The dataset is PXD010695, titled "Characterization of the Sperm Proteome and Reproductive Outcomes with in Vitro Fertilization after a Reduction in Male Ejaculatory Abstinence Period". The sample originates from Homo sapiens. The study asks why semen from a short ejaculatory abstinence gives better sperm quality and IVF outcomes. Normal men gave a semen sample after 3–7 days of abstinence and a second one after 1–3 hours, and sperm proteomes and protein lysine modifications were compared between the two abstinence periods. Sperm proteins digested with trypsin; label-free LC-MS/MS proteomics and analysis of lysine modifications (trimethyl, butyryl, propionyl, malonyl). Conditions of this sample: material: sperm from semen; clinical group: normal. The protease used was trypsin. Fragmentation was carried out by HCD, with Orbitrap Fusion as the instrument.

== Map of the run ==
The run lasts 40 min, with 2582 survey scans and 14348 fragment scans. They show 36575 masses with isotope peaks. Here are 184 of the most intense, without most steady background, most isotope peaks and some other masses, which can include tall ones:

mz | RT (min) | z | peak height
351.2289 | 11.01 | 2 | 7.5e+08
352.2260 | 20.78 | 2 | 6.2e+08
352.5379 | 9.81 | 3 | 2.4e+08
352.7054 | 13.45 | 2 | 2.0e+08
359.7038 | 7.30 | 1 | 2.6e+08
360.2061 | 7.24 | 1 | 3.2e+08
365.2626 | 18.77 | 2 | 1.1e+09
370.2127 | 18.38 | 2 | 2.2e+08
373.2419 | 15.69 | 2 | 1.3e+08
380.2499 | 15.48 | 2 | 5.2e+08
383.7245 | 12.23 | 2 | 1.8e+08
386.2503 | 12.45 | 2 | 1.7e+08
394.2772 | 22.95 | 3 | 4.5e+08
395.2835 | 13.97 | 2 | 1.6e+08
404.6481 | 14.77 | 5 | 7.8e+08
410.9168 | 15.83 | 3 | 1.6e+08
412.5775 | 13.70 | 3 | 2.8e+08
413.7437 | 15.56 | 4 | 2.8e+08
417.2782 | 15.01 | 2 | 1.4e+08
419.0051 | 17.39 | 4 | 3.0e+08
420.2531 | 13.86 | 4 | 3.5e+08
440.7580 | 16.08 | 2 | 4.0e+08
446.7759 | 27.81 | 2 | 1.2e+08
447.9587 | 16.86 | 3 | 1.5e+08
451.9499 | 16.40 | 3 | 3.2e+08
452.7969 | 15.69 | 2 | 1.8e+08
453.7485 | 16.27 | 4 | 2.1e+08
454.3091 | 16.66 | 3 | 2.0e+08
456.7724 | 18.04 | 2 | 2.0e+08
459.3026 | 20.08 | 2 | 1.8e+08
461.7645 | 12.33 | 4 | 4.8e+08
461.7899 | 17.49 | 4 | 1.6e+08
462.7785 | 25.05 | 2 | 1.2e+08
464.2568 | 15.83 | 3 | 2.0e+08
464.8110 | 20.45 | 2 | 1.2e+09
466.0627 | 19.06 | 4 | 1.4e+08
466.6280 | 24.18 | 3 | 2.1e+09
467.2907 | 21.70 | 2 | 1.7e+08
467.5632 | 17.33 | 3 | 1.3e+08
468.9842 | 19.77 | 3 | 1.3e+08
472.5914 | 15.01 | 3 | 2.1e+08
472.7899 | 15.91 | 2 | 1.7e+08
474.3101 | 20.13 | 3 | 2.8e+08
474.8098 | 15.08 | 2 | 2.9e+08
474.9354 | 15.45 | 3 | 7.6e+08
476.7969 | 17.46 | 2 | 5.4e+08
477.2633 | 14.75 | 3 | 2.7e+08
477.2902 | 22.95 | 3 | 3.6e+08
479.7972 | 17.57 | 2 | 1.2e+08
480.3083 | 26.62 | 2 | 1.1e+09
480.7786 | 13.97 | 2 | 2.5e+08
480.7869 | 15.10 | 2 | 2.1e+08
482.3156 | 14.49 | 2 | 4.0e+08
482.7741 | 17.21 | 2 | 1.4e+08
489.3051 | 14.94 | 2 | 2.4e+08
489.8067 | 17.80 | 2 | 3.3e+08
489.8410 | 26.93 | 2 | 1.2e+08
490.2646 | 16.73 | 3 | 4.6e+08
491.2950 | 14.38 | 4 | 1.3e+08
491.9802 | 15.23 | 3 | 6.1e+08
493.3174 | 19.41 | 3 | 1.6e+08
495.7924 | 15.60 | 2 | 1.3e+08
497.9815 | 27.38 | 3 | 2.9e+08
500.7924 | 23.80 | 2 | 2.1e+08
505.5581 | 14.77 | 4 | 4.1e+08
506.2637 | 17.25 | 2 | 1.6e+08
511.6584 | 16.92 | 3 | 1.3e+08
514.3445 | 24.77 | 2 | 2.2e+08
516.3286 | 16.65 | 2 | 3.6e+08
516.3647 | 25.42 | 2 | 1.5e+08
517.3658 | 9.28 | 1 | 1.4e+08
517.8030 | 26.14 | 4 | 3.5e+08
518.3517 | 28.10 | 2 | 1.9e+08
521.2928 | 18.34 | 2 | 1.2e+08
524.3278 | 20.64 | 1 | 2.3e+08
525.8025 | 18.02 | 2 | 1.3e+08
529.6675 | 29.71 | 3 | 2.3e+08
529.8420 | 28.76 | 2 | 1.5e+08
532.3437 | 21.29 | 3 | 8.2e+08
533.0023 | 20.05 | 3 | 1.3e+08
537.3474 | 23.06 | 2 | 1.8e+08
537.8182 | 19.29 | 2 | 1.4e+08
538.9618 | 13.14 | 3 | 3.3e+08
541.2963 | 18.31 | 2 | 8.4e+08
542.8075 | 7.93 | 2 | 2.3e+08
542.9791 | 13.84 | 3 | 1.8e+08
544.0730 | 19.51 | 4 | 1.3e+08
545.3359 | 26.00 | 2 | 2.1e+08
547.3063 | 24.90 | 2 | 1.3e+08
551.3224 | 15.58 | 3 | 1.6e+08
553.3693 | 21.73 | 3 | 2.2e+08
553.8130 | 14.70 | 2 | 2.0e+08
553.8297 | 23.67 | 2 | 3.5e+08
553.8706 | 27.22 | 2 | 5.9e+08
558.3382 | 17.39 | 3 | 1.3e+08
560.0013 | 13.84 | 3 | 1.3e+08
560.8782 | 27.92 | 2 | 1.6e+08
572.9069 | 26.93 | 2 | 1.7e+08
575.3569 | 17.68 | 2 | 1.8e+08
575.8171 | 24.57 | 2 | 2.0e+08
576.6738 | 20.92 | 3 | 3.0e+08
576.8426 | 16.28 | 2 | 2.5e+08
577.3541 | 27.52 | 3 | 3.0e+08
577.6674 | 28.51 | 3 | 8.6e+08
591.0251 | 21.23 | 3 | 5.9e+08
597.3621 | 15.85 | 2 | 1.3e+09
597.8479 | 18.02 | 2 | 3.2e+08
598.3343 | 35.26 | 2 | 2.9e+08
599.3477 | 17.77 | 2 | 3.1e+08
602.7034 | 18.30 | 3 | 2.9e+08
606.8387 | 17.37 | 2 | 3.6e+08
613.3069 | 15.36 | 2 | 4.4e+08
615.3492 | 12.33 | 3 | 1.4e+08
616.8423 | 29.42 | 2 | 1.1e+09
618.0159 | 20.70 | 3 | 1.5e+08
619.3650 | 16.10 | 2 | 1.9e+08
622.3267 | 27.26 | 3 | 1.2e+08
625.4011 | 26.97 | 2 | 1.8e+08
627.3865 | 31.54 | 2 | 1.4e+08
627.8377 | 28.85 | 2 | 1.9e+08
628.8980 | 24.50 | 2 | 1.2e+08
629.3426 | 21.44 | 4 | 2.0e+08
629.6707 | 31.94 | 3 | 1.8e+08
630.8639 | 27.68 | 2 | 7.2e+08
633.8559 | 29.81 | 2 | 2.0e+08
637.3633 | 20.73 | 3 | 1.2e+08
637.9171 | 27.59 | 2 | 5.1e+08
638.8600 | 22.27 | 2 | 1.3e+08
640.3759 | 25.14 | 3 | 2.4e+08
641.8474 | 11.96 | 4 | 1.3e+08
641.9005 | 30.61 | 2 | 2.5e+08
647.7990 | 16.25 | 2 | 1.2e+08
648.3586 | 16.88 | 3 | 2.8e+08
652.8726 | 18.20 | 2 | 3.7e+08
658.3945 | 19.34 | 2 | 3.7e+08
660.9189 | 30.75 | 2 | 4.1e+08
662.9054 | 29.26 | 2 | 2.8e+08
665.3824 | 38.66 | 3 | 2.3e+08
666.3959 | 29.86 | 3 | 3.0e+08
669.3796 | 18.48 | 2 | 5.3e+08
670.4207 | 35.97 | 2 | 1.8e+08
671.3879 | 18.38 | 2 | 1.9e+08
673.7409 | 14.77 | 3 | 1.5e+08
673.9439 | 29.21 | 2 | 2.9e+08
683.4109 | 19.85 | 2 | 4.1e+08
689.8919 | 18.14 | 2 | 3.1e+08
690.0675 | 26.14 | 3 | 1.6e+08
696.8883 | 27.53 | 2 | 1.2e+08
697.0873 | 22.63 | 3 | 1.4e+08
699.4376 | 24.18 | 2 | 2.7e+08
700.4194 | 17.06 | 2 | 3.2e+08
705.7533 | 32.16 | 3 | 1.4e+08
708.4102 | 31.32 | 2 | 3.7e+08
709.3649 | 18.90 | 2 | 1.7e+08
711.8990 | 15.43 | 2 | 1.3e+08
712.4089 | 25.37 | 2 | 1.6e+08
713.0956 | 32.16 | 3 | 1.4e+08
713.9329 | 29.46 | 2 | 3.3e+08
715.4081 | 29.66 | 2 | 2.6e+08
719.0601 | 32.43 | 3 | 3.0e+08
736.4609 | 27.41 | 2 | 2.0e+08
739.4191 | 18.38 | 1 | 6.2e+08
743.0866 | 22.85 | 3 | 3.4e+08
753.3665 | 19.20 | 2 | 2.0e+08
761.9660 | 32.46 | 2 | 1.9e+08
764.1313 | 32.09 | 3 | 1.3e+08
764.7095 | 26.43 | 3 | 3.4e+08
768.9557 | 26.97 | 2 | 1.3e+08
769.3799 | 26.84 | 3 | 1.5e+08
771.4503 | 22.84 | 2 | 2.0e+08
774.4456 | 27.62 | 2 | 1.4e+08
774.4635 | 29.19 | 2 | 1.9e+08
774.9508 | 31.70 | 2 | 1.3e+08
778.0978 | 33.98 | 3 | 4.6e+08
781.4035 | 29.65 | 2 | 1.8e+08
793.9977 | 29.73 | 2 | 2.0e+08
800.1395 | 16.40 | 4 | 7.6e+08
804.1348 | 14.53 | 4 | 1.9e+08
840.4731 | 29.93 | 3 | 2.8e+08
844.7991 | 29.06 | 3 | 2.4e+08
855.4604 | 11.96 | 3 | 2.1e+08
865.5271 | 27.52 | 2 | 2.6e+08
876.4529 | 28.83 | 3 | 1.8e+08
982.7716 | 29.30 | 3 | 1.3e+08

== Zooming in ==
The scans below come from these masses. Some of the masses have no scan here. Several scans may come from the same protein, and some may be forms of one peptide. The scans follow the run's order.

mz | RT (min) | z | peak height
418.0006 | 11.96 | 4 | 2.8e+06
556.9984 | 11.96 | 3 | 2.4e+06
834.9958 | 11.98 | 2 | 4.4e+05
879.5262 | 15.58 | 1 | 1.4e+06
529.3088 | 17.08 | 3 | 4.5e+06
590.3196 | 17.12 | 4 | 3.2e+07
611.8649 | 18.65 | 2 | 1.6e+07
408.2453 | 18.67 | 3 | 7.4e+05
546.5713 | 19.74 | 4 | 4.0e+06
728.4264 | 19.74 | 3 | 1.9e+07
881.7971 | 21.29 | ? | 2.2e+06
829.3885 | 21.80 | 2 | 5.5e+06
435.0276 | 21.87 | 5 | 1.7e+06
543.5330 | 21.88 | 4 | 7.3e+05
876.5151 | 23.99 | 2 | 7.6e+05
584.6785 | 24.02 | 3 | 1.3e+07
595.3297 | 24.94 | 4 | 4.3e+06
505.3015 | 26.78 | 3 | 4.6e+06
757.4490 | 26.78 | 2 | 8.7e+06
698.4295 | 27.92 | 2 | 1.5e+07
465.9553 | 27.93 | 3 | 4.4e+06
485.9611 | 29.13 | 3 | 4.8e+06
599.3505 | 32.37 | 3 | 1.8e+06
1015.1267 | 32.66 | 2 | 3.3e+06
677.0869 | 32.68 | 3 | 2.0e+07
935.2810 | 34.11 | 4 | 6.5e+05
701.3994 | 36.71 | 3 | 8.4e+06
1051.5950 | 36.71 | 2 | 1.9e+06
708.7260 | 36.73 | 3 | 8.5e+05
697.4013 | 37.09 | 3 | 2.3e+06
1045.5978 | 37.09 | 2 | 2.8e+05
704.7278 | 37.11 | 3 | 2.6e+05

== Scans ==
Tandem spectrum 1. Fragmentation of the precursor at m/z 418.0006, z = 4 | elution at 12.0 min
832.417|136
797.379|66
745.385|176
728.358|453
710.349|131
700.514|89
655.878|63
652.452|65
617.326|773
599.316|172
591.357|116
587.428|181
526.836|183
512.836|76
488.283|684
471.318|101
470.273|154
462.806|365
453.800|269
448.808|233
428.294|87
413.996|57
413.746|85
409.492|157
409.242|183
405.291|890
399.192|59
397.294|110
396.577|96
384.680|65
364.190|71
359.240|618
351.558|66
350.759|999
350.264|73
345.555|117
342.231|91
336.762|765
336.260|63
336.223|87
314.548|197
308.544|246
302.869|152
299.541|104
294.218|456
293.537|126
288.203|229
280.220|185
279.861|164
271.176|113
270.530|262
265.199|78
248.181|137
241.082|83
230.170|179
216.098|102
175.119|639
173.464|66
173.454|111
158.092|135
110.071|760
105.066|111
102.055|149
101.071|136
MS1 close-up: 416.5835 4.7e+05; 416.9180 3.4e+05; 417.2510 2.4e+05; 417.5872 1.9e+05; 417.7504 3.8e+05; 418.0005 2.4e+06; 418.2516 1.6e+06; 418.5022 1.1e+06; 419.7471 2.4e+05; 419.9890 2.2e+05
Top candidate: [TMT6plex]-K[TMT6plex]IHSQEEALR (99%)
Fragment matches: imm Q 101.071 | imm E 102.055 | imm H 110.071 | y1-NH3 158.092 | y1 175.119 | internal-SQ 216.098 | tag ion 230.170 | y2-NH3 271.176 | b3^3+ 279.861 | y2 288.203 | b1^2+ 294.218 | b2^2+ 350.759 | b5^3+ 351.558 | y3 359.240 | y6-H2O^2+ 364.190 | prec-NH3^4+ 413.746 | prec-NH3^4+ 13C 413.996 | b4-H2O^2+ 453.800 | b4^2+ 462.806 | y4-H2O 470.273 | y4 488.283 | b5^2+ 526.836 | b1 587.428 | b6^2+ 591.357 | y5-H2O 599.316 | y5 617.326 | b7^2+ 655.878 | b2 700.514 | y6-NH3 728.358 | y6 745.385 | y7 832.417

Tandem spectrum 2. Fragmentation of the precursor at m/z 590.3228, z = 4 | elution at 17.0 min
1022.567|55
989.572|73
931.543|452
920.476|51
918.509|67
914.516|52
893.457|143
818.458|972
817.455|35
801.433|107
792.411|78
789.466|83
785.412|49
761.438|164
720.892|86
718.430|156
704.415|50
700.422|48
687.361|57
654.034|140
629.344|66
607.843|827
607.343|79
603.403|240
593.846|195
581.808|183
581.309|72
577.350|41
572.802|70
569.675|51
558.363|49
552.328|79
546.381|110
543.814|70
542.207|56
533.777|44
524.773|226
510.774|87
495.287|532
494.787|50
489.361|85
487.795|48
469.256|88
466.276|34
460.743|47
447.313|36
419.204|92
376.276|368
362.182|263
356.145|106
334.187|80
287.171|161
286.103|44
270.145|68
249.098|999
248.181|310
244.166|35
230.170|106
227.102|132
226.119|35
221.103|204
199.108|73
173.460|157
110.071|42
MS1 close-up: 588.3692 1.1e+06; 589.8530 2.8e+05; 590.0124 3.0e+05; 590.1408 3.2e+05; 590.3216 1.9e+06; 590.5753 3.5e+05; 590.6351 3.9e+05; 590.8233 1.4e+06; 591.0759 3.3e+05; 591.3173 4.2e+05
Top candidate: [TMT6plex]-K[TMT6plex]EASDPQPEEADGGLK[TMT6plex] (99%)
Fragment matches: tag ion 230.170 | internal-PEE 356.145 | y1 376.276 | y2 489.361 | b5^2+ 495.287 | internal-PEEAD 542.207 | b6^2+ 543.814 | y3 546.381 | y9^2+ 572.802 | y4 603.403 | b7^2+ 607.843 | y5-H2O 700.422 | y5 718.430 | b9^2+ 720.892 | b10^2+ 785.412 | y6 789.466 | y7 918.509 | b5 989.572

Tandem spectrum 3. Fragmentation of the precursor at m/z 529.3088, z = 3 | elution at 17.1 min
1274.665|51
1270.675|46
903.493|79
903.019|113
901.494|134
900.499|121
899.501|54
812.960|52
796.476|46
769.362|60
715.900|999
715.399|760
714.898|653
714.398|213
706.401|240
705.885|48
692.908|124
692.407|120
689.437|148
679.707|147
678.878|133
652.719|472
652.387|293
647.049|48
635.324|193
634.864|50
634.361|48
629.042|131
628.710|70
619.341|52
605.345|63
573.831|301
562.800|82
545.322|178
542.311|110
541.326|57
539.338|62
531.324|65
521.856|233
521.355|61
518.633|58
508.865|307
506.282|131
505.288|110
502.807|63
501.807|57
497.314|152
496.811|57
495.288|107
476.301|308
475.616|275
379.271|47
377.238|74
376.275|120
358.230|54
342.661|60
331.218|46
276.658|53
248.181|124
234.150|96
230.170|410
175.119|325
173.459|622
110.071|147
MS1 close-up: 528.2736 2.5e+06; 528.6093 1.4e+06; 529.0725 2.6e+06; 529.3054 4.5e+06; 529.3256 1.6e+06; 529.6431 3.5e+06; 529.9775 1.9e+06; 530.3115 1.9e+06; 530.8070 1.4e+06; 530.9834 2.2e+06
Top candidate: [TMT6plex]-FEEPK[TMT6plex]GPPAR (98%)
Fragment matches: y1 175.119 | tag ion 230.170 | b1 377.238 | y7^2+ 476.301 | b2 506.282 | b5^2+ 545.322 | b6^2+ 573.831 | y9^2+ 605.345 | b3 635.324 | b9^2+ 706.401

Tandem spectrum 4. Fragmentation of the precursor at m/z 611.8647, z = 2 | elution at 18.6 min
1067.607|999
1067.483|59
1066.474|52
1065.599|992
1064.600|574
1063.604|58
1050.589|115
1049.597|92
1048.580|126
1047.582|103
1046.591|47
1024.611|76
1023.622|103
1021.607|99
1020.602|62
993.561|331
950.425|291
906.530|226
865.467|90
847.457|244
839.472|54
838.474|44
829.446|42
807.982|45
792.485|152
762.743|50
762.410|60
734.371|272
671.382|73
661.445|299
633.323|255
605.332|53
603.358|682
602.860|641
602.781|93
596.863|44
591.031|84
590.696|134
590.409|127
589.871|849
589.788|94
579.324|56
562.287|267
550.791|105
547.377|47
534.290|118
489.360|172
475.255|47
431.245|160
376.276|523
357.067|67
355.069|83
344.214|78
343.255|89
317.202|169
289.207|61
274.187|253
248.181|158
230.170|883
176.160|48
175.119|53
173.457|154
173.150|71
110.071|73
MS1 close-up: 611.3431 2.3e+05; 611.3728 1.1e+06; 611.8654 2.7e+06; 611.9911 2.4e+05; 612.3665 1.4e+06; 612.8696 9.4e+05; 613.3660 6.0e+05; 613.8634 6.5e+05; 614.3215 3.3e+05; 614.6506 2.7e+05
Top candidate: [TMT6plex]-SNMATLK[TMT6plex] (99%)
Fragment matches: tag ion 230.170 | a1 289.207 | b1 317.202 | y1 376.276 | b2 431.245 | y2 489.360 | a3 534.290 | b3 562.287 | y3 590.409 | prec-H2O^2+ 602.860 | prec-NH3^2+ 603.358 | a4 605.332 | b4 633.323 | y4 661.445 | b5 734.371 | y5 792.485 | b6-H2O 829.446 | b6 847.457 | y6 906.530

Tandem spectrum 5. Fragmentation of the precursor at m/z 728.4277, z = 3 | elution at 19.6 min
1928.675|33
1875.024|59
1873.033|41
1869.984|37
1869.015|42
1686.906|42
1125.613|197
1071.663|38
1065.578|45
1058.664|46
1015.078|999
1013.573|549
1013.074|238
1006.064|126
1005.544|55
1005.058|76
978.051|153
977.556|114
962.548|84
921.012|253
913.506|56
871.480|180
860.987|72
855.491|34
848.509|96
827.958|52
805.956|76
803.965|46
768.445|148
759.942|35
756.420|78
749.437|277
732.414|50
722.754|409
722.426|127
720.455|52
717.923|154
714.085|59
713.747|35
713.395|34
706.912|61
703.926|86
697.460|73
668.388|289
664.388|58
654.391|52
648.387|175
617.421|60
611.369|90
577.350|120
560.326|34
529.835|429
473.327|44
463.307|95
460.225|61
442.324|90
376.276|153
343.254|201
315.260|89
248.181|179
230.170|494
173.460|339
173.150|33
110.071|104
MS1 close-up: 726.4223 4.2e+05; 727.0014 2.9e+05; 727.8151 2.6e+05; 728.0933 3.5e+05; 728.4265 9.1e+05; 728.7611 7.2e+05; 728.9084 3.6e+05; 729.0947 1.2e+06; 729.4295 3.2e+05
Top candidate: [TMT6plex]-IVSGK[TMT6plex]DYNVTANSK[TMT6plex] (99%)
Fragment matches: tag ion 230.170 | a1 315.260 | b1 343.254 | y1 376.276 | b2 442.324 | y2 463.307 | b6^2+ 529.835 | y3-NH3 560.326 | y3 577.350 | b7^2+ 611.369 | y4 648.387 | b8^2+ 668.388 | b9^2+ 717.923 | prec-H2O^3+ 722.426 | prec-NH3^3+ 722.754 | y5-NH3 732.414 | y5 749.437 | b10^2+ 768.445 | b11^2+ 803.965 | y11^2+ 827.958 | y6 848.509 | b12^2+ 860.987 | y12^2+ 871.480 | y13^2+ 921.012 | y7 962.548 | b6 1058.664 | y8 1125.613

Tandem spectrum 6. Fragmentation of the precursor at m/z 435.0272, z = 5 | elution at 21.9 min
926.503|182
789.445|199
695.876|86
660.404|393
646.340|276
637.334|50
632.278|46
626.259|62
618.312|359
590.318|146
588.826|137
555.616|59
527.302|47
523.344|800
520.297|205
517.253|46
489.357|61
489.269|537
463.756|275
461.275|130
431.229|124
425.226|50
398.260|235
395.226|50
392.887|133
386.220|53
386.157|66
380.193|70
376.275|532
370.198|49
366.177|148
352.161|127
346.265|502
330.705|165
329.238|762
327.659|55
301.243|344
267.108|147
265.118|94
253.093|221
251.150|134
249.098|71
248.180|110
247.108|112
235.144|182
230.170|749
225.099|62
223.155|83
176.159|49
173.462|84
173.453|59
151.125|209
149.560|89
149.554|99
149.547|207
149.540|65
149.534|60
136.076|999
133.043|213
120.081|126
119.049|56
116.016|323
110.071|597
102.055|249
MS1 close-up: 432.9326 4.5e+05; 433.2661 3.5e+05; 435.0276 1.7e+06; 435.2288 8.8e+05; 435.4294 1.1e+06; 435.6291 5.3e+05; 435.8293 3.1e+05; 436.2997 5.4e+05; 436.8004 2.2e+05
Top candidate: [TMT6plex]-VC[Carbamidomethyl]EYVDHLHEHFK[TMT6plex] (99%)
Fragment matches: imm E 102.055 | imm H 110.071 | imm F 120.081 | imm C(cam) 133.043 | imm Y 136.076 | internal-HL-CO 223.155 | internal-DH-CO 225.099 | tag ion 230.170 | internal-HE-H2O 249.098 | internal-HL 251.150 | internal-DH 253.093 | internal-HE 267.108 | a1 301.243 | b1 329.238 | y3^2+ 330.705 | internal-VDH 352.161 | internal-DHL 366.177 | y1 376.275 | internal-LHE 380.193 | y4-H2O^2+ 386.220 | y7^3+ 392.887 | y4^2+ 395.226 | y8^3+ 431.229 | a2 461.275 | y5^2+ 463.756 | b2 489.269 | internal-HLHE 517.253 | y6^2+ 520.297 | y2 523.344 | y7^2+ 588.826 | a3 590.318 | b3 618.312 | y8-H2O^2+ 637.334 | y8^2+ 646.340 | y3 660.404 | y9^2+ 695.876 | y4 789.445 | y5 926.503

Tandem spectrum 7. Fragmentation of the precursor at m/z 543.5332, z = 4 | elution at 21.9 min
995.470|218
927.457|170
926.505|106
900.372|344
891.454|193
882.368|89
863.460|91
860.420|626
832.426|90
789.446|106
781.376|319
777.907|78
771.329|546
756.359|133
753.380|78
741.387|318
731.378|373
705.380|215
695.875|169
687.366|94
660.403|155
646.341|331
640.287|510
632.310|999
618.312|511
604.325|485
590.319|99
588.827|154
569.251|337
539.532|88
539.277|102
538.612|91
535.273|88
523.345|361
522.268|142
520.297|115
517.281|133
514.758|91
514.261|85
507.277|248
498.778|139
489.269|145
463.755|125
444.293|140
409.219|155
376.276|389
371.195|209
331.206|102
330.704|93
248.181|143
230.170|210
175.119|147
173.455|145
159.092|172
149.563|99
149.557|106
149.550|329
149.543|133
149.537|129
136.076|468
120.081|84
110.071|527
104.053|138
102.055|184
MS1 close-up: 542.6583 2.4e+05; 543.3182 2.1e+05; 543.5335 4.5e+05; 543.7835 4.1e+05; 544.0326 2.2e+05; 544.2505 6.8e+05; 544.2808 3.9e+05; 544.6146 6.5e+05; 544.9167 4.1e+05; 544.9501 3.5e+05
The same neutral mass as scan 6, in a different charge state and at about the same time. Shared peaks include that scan's y3^2+, y4, y5, y5^2+, y6^2+, y7^2+, y8^2+ and y9^2+.
Top candidate: [TMT6plex]-VC[Carbamidomethyl]EYVDHLHEHFK[TMT6plex] (99%)
Fragment matches: imm E 102.055 | imm H 110.071 | imm F 120.081 | imm Y 136.076 | tag ion 230.170 | y3^2+ 330.704 | y1 376.276 | y5^2+ 463.755 | b2 489.269 | y6^2+ 520.297 | y2 523.345 | prec-NH3^4+ 539.277 | prec-NH3^4+ 13C 539.532 | y7^2+ 588.827 | a3 590.319 | b3 618.312 | y8^2+ 646.341 | y3 660.403 | y9-NH3^2+ 687.366 | y9^2+ 695.875 | a4 753.380 | b10^2+ 756.359 | b4 781.376 | y4 789.446 | y5 926.505 | b6 995.470

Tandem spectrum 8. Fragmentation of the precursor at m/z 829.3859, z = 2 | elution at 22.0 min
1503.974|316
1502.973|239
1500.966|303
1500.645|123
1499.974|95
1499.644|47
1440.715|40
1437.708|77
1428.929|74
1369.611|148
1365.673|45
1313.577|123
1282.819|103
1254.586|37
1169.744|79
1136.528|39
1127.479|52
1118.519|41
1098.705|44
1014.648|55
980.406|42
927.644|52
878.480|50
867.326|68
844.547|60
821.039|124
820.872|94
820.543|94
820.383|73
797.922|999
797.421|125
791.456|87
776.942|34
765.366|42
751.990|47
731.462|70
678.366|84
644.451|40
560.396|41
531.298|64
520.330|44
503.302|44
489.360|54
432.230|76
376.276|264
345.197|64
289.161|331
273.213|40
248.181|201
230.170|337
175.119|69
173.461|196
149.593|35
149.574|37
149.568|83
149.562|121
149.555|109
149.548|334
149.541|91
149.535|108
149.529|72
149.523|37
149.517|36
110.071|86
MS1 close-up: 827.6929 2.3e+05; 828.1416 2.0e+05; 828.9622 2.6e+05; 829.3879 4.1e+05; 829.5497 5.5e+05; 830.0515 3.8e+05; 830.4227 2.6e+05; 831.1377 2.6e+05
Top candidate: [TMT6plex]-DSVFLSC[Carbamidomethyl]SEDNR (99%)
Fragment matches: y1 175.119 | tag ion 230.170 | y2 289.161 | b1 345.197 | b2 432.230 | a3 503.302 | b3 531.298 | b4 678.366 | b5 791.456 | prec-H2O^2+ 820.383 | prec-NH3^2+ 820.872 | y7 867.326 | b6 878.480 | y8 980.406 | y9 1127.479 | b9 1254.586 | y11 1313.577 | b10 1369.611
Likely interfering peptide: [TMT6plex]-GK[TMT6plex]GILGNAIK[TMT6plex]/2 at m/z 829.55, with y1 376.276 | y2 489.360 | y3 560.396 | b2 644.451 | y5 731.462 | y6 844.547 | b5 927.644 | y8 1014.648 | b7 1098.705 | b8 1169.744 | b9 1282.819

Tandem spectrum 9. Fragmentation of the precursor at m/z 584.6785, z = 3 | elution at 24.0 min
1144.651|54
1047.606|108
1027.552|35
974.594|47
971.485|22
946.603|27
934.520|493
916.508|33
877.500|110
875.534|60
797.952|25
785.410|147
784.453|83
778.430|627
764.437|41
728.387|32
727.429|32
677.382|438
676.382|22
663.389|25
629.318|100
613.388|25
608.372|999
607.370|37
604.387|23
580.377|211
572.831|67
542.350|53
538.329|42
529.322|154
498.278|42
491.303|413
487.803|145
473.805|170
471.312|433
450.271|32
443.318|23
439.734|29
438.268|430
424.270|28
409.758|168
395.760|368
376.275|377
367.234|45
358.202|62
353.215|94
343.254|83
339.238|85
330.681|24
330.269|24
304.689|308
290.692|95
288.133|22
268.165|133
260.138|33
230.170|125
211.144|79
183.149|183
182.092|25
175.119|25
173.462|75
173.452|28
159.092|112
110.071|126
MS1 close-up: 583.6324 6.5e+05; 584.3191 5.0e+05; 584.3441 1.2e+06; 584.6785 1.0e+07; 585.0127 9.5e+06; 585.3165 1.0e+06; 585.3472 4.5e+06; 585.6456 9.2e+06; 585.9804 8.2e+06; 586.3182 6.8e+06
Top candidate: [TMT6plex]-LQHPLGVTWDK[TMT6plex] (99%)
Fragment matches: imm H 110.071 | imm W 159.092 | internal-PL-CO 183.149 | internal-PL 211.144 | tag ion 230.170 | internal-TW-CO 260.138 | internal-PLG 268.165 | internal-TW 288.133 | b3^2+ 304.689 | y3-NH3^2+ 330.681 | b1 343.254 | b4^2+ 353.215 | internal-PLGV 367.234 | y1 376.275 | b5^2+ 409.758 | b6^2+ 438.268 | a2 443.318 | b2 471.312 | b7^2+ 487.803 | y2 491.303 | b8-H2O^2+ 529.322 | b8^2+ 538.329 | y8^2+ 572.831 | a3 580.377 | b3 608.372 | y3 677.382 | y4 778.430 | b6 875.534 | y5 877.500 | y6-H2O 916.508 | y6 934.520 | a7 946.603 | b7 974.594 | y7 1047.606 | y8 1144.651
Likely interfering peptide: [TMT6plex]-LAQANGWGVMVSHR/3 at m/z 585.65, with y1 175.119 | y4 498.278 | b3 542.350 | b4 613.388 | y5 629.318 | b5 727.429 | y6 728.387 | b6 784.453 | y7 785.410 | y8 971.485 | b8 1027.552

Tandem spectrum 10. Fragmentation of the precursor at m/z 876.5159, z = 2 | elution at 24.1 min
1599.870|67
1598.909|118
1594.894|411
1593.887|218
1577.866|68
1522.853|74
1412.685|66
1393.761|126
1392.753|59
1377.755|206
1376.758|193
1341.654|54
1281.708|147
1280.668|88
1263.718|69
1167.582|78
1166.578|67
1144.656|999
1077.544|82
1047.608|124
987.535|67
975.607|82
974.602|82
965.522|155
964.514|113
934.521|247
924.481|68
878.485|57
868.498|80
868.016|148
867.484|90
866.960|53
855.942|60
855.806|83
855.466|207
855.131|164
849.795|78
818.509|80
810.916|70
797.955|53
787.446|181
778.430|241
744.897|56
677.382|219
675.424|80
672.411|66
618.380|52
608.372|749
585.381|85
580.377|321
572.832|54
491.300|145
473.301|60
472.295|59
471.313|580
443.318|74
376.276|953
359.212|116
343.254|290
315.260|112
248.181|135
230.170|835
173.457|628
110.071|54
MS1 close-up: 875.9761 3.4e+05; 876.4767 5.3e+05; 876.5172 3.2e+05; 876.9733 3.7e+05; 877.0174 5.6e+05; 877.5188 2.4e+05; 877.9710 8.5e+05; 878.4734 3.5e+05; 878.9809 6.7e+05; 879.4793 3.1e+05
Same neutral mass as scan 9, in a different charge state and at about the same time. The peaks in common include scan 9's y1, y2, y3, y4, y6, y7, y8 and y8^2+.
Top candidate: [TMT6plex]-LQHPLGVTWDK[TMT6plex] (99%)
Fragment matches: imm H 110.071 | tag ion 230.170 | a1 315.260 | b1 343.254 | y1 376.276 | a2 443.318 | b2 471.313 | y2 491.300 | y8^2+ 572.832 | a3 580.377 | b3 608.372 | y3 677.382 | y4 778.430 | b5 818.509 | y6 934.521 | b7 974.602 | b7 13C 975.607 | y7 1047.608 | y8 1144.656 | y9 1281.708 | b10 1376.758 | b10 13C 1377.755 | y10-NH3 1392.753

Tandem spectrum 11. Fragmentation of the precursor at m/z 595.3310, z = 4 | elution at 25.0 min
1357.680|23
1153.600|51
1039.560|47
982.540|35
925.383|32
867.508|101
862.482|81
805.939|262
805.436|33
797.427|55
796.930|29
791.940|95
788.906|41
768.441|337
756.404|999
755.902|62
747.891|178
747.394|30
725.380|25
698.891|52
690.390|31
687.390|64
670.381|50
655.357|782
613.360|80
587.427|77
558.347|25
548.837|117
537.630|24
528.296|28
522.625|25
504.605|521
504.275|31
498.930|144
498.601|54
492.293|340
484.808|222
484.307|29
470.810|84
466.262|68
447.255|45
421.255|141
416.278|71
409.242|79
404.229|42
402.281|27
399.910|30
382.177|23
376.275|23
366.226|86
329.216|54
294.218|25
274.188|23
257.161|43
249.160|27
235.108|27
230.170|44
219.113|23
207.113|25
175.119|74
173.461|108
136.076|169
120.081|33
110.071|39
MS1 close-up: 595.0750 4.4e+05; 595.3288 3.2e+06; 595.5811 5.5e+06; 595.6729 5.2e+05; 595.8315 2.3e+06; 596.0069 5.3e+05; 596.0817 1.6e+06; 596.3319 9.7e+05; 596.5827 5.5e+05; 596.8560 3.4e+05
Top candidate: [TMT6plex]-K[TMT6plex]PFHQENGDVIYAFVR (99%)
Fragment matches: imm H 110.071 | imm F 120.081 | imm Y 136.076 | y1 175.119 | internal-YA-CO 207.113 | internal-AF 219.113 | tag ion 230.170 | internal-YA 235.108 | y2-NH3 257.161 | y2 274.188 | b1^2+ 294.218 | b5^3+ 366.226 | internal-YAF 382.177 | y3-NH3 404.229 | b6^3+ 409.242 | b3^2+ 416.278 | y3 421.255 | b7^3+ 447.255 | b8^3+ 466.262 | b4^2+ 484.808 | y4 492.293 | b9^3+ 504.605 | b10^3+ 537.630 | b5^2+ 548.837 | b1 587.427 | b6^2+ 613.360 | y5 655.357 | b7^2+ 670.381 | b8^2+ 698.891 | b9-H2O^2+ 747.394 | b9-NH3^2+ 747.891 | b9^2+ 756.404 | y6 768.441 | b10-H2O^2+ 796.930 | b10-NH3^2+ 797.427 | b10^2+ 805.939 | b11^2+ 862.482 | y7 867.508 | y8 982.540 | y9 1039.560 | y10 1153.600

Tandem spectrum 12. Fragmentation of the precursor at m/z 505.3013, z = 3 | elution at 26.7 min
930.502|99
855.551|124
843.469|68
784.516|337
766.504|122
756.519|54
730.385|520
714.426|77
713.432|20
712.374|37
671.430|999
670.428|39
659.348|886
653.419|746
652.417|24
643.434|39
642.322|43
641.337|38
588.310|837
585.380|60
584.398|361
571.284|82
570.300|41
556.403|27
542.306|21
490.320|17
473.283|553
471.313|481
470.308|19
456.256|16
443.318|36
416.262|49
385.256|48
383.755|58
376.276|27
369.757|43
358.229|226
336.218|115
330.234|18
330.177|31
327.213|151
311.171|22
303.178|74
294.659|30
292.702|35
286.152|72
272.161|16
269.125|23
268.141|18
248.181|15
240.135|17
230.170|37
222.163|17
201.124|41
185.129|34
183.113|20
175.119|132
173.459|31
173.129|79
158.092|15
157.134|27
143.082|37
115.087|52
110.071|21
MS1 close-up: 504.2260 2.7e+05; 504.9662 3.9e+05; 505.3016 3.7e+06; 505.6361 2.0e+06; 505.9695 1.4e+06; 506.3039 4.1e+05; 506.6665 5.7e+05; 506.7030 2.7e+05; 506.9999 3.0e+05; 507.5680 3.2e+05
Top candidate: [TMT6plex]-QLLSLAAN[Deamidated]GIQR (99%)
Fragment matches: internal-AA-CO 115.087 | internal-AA 143.082 | internal-LA-CO 157.134 | y1-NH3 158.092 | internal-LS-CO 173.129 | y1 175.119 | internal-LS-H2O 183.113 | internal-LA 185.129 | internal-LS 201.124 | tag ion 230.170 | internal-SLA 272.161 | y2-NH3 286.152 | y5^2+ 294.659 | y2 303.178 | y6^2+ 330.177 | a1 330.234 | b1 358.229 | y3 416.262 | a2 443.318 | y4-NH3 456.256 | b2 471.313 | y4 473.283 | a3 556.403 | y5-NH3 571.284 | b3 584.398 | y5 588.310 | y6-NH3 642.322 | a4 643.434 | b4-H2O 653.419 | y6 659.348 | b4 671.430 | y7 730.385 | a5 756.519 | b5-H2O 766.504 | b5 784.516 | y8 843.469 | b6 855.551 | y9 930.502

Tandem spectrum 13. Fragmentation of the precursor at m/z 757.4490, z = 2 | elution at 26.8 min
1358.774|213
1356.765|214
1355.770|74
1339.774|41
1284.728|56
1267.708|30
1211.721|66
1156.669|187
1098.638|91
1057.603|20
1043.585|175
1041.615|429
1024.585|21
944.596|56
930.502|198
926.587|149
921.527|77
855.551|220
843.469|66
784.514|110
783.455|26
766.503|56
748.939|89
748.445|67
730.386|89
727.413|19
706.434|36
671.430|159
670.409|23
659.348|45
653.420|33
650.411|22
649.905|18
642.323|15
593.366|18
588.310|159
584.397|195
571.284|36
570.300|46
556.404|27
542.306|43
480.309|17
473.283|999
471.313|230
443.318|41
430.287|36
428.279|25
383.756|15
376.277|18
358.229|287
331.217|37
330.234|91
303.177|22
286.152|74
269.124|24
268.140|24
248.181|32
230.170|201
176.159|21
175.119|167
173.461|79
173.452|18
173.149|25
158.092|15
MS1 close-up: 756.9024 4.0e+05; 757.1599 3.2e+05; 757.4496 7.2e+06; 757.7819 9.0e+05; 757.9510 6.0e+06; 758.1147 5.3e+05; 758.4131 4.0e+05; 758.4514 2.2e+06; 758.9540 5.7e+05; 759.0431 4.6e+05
The same neutral mass as scan 12, at another charge and at about the same time. The peaks in common include scan 12's y1, y2, y4, y5, y6, y7, y8 and y9.
Top candidate: [TMT6plex]-QLLSLAAN[Deamidated]GIQR (99%)
Fragment matches: y1-NH3 158.092 | y1 175.119 | tag ion 230.170 | y2-NH3 286.152 | y2 303.177 | a1 330.234 | b1 358.229 | a2 443.318 | b2 471.313 | y4 473.283 | a3 556.404 | y5-NH3 571.284 | b3 584.397 | y5 588.310 | y6-NH3 642.323 | b4-H2O 653.420 | y6 659.348 | b4 671.430 | y7 730.386 | prec-H2O^2+ 748.445 | prec-NH3^2+ 748.939 | b5-H2O 766.503 | b5 784.514 | y8 843.469 | b6 855.551 | b7 926.587 | y9 930.502 | b8-NH3 1024.585 | b8 1041.615 | y10 1043.585 | b9 1098.638 | y11 1156.669 | b10 1211.721 | b11 1339.774

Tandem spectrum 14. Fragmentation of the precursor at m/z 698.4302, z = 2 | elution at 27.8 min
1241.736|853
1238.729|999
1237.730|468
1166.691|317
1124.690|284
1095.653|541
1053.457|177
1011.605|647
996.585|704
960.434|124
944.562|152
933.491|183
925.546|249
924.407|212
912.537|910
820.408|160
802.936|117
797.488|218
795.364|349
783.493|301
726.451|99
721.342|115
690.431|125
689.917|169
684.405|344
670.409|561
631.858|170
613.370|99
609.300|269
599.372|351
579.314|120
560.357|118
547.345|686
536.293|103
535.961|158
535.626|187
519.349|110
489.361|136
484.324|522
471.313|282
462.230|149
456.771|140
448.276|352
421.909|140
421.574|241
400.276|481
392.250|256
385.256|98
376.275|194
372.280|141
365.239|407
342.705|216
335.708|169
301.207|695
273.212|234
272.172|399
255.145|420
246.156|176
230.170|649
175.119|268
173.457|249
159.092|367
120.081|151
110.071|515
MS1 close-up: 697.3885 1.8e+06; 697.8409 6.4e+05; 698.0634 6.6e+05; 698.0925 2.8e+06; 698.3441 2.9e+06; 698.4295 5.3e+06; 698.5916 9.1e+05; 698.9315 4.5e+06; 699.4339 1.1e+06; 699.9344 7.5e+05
Top candidate: [TMT6plex]-AVAQALEVIPR (99%)
Fragment matches: y1 175.119 | tag ion 230.170 | y2-NH3 255.145 | y2 272.172 | a1 273.212 | b1 301.207 | a2 372.280 | y3 385.256 | b2 400.276 | b3 471.313 | y4 484.324 | b4 599.372 | y5 613.370 | b5 670.409 | prec-NH3^2+ 689.917 | y6 726.451 | b6 783.493 | y7 797.488 | b7 912.537 | y8 925.546 | y9 996.585 | b8 1011.605 | y10 1095.653 | b9 1124.690

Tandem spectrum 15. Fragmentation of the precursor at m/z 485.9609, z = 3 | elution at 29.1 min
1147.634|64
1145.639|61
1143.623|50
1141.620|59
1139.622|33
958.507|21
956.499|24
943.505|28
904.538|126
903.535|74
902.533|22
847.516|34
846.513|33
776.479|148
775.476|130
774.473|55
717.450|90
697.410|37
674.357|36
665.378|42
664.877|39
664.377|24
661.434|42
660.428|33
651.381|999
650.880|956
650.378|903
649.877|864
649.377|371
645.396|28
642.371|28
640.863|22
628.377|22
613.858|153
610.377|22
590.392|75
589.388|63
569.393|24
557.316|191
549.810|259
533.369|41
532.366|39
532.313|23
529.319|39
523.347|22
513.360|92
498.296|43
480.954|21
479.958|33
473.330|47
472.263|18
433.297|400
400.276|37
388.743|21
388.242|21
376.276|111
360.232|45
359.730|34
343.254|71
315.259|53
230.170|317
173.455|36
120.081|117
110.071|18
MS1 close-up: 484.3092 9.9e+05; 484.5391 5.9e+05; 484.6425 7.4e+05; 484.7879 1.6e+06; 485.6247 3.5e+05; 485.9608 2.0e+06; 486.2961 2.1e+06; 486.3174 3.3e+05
Top candidate: unidentified

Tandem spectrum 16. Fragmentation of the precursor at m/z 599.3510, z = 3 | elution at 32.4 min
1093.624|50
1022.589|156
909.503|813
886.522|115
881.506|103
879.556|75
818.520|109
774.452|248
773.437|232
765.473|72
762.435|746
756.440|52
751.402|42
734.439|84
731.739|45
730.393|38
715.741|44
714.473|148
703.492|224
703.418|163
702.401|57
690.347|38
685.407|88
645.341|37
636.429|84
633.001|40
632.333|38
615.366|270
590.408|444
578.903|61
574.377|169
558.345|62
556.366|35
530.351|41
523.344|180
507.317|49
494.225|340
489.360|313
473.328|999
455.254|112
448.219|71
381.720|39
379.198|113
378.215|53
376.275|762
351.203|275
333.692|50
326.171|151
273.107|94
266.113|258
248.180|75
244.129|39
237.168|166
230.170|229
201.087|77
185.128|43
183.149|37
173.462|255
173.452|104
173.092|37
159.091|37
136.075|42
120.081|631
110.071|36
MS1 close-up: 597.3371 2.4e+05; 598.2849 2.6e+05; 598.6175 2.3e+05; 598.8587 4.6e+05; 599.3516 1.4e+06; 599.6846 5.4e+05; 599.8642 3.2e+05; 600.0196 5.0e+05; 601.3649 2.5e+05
Top candidate: [TMT6plex]-NTLGFFIAETPK[TMT6plex] (99%)
Fragment matches: imm F 120.081 | internal-AE-CO 173.092 | internal-IA 185.128 | internal-AE 201.087 | tag ion 230.170 | y2^2+ 237.168 | y1 376.275 | y2 473.328 | a3 530.351 | y3-H2O 556.366 | b3 558.345 | y3 574.377 | b4 615.366 | y4-H2O 685.407 | y4 703.418 | a5 734.439 | y5-H2O 756.440 | b5 762.435 | y5 774.452 | a6 881.506 | b6 909.503 | b7 1022.589 | b8 1093.624

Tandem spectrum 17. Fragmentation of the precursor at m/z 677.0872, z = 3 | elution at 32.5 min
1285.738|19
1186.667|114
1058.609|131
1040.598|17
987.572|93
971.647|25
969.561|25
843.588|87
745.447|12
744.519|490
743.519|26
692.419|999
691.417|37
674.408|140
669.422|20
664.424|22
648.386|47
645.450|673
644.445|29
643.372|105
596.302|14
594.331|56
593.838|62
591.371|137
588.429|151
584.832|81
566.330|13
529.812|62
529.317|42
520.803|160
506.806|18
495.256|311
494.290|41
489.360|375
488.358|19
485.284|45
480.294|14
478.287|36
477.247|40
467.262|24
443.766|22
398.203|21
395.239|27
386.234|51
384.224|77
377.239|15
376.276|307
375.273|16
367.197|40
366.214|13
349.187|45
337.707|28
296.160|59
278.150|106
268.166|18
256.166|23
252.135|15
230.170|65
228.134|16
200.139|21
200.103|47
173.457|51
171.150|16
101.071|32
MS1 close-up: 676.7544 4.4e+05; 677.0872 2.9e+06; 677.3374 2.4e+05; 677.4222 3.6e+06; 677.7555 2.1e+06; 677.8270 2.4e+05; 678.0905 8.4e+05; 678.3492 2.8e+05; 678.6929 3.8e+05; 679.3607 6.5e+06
Top candidate: [TMT6plex]-FTITPPTAQVVGVLK[TMT6plex] (99%)
Fragment matches: imm Q 101.071 | internal-AQ 200.103 | internal-QV-CO 200.139 | internal-QV 228.134 | tag ion 230.170 | internal-VVG 256.166 | internal-TPP-H2O 278.150 | internal-TPP 296.160 | internal-PPTA 367.197 | y1 376.276 | b1 377.239 | internal-QVVG 384.224 | internal-PTAQ 398.203 | b2 478.287 | y2 489.360 | internal-PPTAQ 495.256 | y3 588.429 | b3 591.371 | y4 645.450 | a4 664.424 | y11^2+ 669.422 | b4-H2O 674.408 | b4 692.419 | y5 744.519 | y6 843.588 | b7-H2O 969.561 | y7 971.647 | b7 987.572 | b8-H2O 1040.598 | b8 1058.609 | b9 1186.667 | b10 1285.738

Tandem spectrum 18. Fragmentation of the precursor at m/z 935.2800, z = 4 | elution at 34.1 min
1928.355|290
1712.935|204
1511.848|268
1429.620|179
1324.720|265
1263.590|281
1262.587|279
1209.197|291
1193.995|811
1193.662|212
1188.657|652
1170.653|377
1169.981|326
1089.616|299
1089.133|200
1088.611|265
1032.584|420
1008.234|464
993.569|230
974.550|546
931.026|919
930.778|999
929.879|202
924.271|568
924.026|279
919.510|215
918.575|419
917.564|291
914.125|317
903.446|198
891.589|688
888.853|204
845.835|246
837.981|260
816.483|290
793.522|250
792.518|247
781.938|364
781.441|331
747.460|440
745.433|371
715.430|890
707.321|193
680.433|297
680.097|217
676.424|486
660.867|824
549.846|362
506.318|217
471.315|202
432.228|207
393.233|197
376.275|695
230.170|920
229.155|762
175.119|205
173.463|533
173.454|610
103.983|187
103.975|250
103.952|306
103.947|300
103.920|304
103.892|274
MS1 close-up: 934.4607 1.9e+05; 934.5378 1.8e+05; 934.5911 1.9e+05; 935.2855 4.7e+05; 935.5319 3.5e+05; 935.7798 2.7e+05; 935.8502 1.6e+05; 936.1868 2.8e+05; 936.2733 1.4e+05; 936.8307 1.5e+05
Top candidate: [TMT6plex]-SN[Deamidated]MATLK[TMT6plex]DQLIYNLLK[TMT6plex]EEQTPQNK[TMT6plex] picked at isotope +1 (60%)
Fragment matches: tag ion 230.170 | y1 376.275 | b2 432.228 | b8^2+ 660.867 | y4 715.430 | b10^2+ 781.441 | b10^2+ 13C 781.938 | y5 816.483 | b11^2+ 837.981 | b16^3+ 845.835 | b17^3+ 888.853 | b12^2+ 919.510 | prec-NH3^4+ 930.778 | prec-NH3^4+ 13C 931.026 | b19^3+ 974.550 | b20^3+ 1008.234 | y14^2+ 1088.611 | b15^2+ 1089.616 | b7-NH3 1188.657 | y16^2+ 1209.197 | b20^2+ 1511.848

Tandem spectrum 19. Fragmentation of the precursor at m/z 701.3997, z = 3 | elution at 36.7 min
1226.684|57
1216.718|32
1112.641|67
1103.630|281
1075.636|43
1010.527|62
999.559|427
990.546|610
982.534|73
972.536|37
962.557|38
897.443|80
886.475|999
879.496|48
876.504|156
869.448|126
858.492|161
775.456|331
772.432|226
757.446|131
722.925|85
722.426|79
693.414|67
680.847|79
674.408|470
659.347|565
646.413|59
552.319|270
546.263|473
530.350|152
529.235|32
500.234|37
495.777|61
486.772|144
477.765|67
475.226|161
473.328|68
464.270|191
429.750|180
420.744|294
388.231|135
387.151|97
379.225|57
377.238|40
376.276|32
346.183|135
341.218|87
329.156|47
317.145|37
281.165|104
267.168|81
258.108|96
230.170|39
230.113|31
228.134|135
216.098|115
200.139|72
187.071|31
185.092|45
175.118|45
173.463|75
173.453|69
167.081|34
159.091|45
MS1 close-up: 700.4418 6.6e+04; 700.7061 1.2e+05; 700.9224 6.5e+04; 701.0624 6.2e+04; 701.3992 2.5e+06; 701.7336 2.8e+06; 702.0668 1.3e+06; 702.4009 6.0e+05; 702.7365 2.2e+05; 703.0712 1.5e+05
Top candidate: [TMT6plex]-FSPLTTNLINLLAENGR (99%)
Fragment matches: internal-SP-H2O 167.081 | y1 175.118 | internal-SP 185.092 | internal-NL-CO 200.139 | internal-TN 216.098 | internal-NL 228.134 | tag ion 230.170 | internal-TTN 317.145 | y3-NH3 329.156 | internal-NLI 341.218 | y3 346.183 | b1 377.238 | b2 464.270 | y4 475.226 | y5-NH3 529.235 | y5 546.263 | a4 646.413 | y6 659.347 | b4 674.408 | b5-H2O 757.446 | y7 772.432 | b5 775.456 | b6-H2O 858.492 | y8-NH3 869.448 | b6 876.504 | y8 886.475 | a7 962.557 | b7-H2O 972.536 | y9-NH3 982.534 | b7 990.546 | y9 999.559 | a8 1075.636 | b8 1103.630 | y10 1112.641 | b9 1216.718 | y11 1226.684

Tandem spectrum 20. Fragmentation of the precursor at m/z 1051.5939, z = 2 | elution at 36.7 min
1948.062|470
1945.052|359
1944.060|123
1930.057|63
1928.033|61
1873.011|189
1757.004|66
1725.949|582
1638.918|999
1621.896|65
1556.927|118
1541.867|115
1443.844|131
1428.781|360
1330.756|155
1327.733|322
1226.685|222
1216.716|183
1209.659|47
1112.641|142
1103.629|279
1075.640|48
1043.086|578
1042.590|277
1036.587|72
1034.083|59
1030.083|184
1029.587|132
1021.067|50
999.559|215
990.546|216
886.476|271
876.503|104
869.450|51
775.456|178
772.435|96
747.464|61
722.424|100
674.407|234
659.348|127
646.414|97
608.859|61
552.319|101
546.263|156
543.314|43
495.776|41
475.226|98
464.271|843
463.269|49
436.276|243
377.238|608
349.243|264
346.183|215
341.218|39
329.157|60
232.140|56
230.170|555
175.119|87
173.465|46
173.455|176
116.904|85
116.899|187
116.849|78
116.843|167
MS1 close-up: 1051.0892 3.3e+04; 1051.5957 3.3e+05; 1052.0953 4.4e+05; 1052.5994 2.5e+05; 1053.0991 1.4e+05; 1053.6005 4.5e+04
Same neutral mass as scan 19, at another charge and at about the same time. Recurring here: that scan's y4, y5, y6, y7, y8, y9, y10 and y11.
Top candidate: [TMT6plex]-FSPLTTNLINLLAENGR (99%)
Fragment matches: y1 175.119 | tag ion 230.170 | y2 232.140 | y3-NH3 329.157 | internal-NLI 341.218 | y3 346.183 | a1 349.243 | b1 377.238 | a2 436.276 | b2 464.271 | y4 475.226 | b3-H2O 543.314 | y5 546.263 | a4 646.414 | y6 659.348 | b4 674.407 | a5 747.464 | y7 772.435 | b5 775.456 | y8-NH3 869.450 | b6 876.503 | y8 886.476 | b7 990.546 | y9 999.559 | prec-H2O^2+ 1042.590 | prec-NH3^2+ 1043.086 | a8 1075.640 | b8 1103.629 | y10 1112.641 | y11-NH3 1209.659 | b9 1216.716 | y11 1226.685 | y12 1327.733 | b10 1330.756 | y13 1428.781 | b11 1443.844 | y14 1541.867 | b12 1556.927 | y15-NH3 1621.896 | y15 1638.918 | y16 1725.949 | b14 1757.004

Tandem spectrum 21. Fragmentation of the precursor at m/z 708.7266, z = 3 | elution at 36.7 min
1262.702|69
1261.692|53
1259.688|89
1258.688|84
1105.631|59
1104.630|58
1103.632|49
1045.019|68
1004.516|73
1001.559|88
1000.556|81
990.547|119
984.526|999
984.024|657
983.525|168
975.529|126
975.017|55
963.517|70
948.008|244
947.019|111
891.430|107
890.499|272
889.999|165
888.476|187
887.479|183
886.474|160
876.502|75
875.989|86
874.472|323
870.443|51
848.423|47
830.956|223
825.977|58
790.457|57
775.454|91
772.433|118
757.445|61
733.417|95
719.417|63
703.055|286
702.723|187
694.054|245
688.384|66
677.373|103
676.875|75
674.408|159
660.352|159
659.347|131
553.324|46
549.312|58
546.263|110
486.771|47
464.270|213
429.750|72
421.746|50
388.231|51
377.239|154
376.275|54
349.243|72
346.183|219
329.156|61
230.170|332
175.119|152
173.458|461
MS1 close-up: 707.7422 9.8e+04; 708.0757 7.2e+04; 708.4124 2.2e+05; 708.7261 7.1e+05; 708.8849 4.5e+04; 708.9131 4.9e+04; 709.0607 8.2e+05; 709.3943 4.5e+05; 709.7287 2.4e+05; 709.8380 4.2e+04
Top candidate: unknown

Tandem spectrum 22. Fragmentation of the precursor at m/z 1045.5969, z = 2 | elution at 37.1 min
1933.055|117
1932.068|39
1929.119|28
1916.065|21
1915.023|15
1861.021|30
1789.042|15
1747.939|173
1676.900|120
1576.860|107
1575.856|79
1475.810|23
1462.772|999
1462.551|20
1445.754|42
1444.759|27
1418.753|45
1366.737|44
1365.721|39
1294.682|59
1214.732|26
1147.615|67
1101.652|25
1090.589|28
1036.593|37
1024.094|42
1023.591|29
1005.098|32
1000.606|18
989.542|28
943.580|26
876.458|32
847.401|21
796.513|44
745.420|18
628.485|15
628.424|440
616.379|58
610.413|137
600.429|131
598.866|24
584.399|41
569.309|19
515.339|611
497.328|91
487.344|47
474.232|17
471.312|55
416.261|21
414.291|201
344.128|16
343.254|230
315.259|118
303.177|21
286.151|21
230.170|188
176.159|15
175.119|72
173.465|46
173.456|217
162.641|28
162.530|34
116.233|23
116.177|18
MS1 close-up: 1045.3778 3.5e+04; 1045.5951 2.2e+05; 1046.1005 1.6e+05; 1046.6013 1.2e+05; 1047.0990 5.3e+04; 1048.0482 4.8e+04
Top candidate: [TMT6plex]-IATIPAFGTIMETVIQR (99%)
Fragment matches: y1 175.119 | tag ion 230.170 | y2-NH3 286.151 | y2 303.177 | a1 315.259 | b1 343.254 | b2 414.291 | y3 416.261 | internal-PAFGT 474.232 | a3 487.344 | b3-H2O 497.328 | b3 515.339 | a4 600.429 | b4-H2O 610.413 | y5 616.379 | b4 628.424 | y6 745.420 | b6 796.513 | y7 876.458 | b7 943.580 | y8 989.542 | b8 1000.606 | prec-H2O^2+ 1036.593 | y9 1090.589 | b9 1101.652 | y10 1147.615 | b10 1214.732 | y11 1294.682 | y12 1365.721 | y13-H2O 1444.759 | y13-NH3 1445.754 | y13 1462.772 | b13 1575.856 | b13 13C 1576.860 | y15 1676.900 | y16 1747.939 | b16 1916.065

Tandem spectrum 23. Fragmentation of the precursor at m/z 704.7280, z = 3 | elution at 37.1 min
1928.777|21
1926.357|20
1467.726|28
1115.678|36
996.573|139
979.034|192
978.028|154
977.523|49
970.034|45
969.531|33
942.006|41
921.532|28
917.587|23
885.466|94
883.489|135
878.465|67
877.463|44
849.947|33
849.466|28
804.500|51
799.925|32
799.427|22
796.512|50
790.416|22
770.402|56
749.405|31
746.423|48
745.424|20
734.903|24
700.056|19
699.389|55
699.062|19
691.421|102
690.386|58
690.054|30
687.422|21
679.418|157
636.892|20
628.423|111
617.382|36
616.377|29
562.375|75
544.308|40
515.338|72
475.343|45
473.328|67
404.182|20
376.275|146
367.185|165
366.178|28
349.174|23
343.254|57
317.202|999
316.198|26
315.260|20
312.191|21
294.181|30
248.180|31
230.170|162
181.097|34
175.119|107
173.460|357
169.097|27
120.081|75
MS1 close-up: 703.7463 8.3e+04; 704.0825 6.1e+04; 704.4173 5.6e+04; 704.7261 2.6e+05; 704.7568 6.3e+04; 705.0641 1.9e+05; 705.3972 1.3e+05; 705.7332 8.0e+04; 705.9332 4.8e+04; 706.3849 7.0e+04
Top candidate: [TMT6plex]-IATIPAFGTIMETVIQR with a sodium ion in place of a proton (+21.982 Da) (unlocalised) (40%)
Fragment matches: imm F 120.081 | y1 175.119 | tag ion 230.170 | a1 315.260 | b1 343.254 | b3 515.338 | y5 616.377 | b4 628.423 | y14-H2O^2+ 790.416 | b6 796.512 | y14^2+ 799.427 | y14^2+ 13C 799.925 | y15^2+ 849.947 | y16^2+ 885.466 | y13-NH3 1467.726

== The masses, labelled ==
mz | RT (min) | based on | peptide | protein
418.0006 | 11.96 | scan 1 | [TMT6plex]-K[TMT6plex]IHSQEEALR | PDXK
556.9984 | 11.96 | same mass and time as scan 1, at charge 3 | [TMT6plex]-K[TMT6plex]IHSQEEALR | PDXK
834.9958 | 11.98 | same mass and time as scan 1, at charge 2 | [TMT6plex]-K[TMT6plex]IHSQEEALR | PDXK
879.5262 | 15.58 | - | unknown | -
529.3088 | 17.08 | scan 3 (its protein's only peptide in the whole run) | [TMT6plex]-FEEPK[TMT6plex]GPPAR | CBY2 (rests on one peptide)
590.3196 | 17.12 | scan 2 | [TMT6plex]-K[TMT6plex]EASDPQPEEADGGLK[TMT6plex] | CAPZA1
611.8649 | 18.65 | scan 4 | [TMT6plex]-SNMATLK[TMT6plex] | LDHA
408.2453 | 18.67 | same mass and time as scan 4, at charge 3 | [TMT6plex]-SNMATLK[TMT6plex] | LDHA
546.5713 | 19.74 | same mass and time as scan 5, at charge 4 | [TMT6plex]-IVSGK[TMT6plex]DYNVTANSK[TMT6plex] | LDHA (or a close relative)
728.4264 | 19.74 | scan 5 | [TMT6plex]-IVSGK[TMT6plex]DYNVTANSK[TMT6plex] | LDHA (or a close relative)
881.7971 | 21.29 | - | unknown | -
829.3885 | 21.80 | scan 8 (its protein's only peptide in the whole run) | [TMT6plex]-DSVFLSC[Carbamidomethyl]SEDNR | WDR77 (rests on one peptide)
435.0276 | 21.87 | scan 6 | [TMT6plex]-VC[Carbamidomethyl]EYVDHLHEHFK[TMT6plex] | ENOSF1
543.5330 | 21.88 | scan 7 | [TMT6plex]-VC[Carbamidomethyl]EYVDHLHEHFK[TMT6plex] | ENOSF1
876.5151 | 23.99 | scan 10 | [TMT6plex]-LQHPLGVTWDK[TMT6plex] | NHLRC2
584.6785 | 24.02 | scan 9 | [TMT6plex]-LQHPLGVTWDK[TMT6plex] | NHLRC2
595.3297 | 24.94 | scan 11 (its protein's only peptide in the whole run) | [TMT6plex]-K[TMT6plex]PFHQENGDVIYAFVR | ADAM32 (rests on one peptide)
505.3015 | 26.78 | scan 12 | [TMT6plex]-QLLSLAAN[Deamidated]GIQR | NUP58
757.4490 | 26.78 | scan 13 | [TMT6plex]-QLLSLAAN[Deamidated]GIQR | NUP58
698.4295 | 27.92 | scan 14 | [TMT6plex]-AVAQALEVIPR | CCT3
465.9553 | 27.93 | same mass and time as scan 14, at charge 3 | [TMT6plex]-AVAQALEVIPR | CCT3
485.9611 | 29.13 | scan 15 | unknown | -
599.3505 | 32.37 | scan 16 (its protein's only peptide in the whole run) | [TMT6plex]-NTLGFFIAETPK[TMT6plex] | KCNU1 (rests on one peptide)
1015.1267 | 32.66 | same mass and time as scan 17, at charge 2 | [TMT6plex]-FTITPPTAQVVGVLK[TMT6plex] | CAPZA1
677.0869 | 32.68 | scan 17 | [TMT6plex]-FTITPPTAQVVGVLK[TMT6plex] | CAPZA1
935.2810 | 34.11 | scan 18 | [TMT6plex]-SN[Deamidated]MATLK[TMT6plex]DQLIYNLLK[TMT6plex]EEQTPQNK[TMT6plex] picked at isotope +1 (uncertain) | LDHA, if the peptide is right
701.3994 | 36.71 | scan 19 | [TMT6plex]-FSPLTTNLINLLAENGR | ATP5PO
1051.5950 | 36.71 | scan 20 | [TMT6plex]-FSPLTTNLINLLAENGR | ATP5PO
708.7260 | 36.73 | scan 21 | unknown | -
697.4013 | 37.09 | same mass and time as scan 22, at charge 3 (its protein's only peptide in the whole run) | [TMT6plex]-IATIPAFGTIMETVIQR | RELCH (rests on one peptide)
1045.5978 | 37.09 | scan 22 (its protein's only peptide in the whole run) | [TMT6plex]-IATIPAFGTIMETVIQR | RELCH (rests on one peptide)
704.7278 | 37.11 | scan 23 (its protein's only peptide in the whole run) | [TMT6plex]-IATIPAFGTIMETVIQR plus a sodium ion in place of a proton (+21.982 Da), site not determined (only a guess) | RELCH, if the peptide is right (rests on one peptide)

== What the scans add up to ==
- Scans 2 and 17: 2 peptides of F-actin-capping protein subunit alpha-1 (CAPZA1, P52907). These scans cover residues 103-118 and 179-193 of its 286 residues.
- Scans 4 and 5: 2 peptides of Isoform 3 of L-lactate dehydrogenase A chain (LDHA, P00338-3). These scans cover residues 28-34 and 106-119 of its 361 residues. 1 of the peptides could also come from a close relative. Scan 18 may belong here too.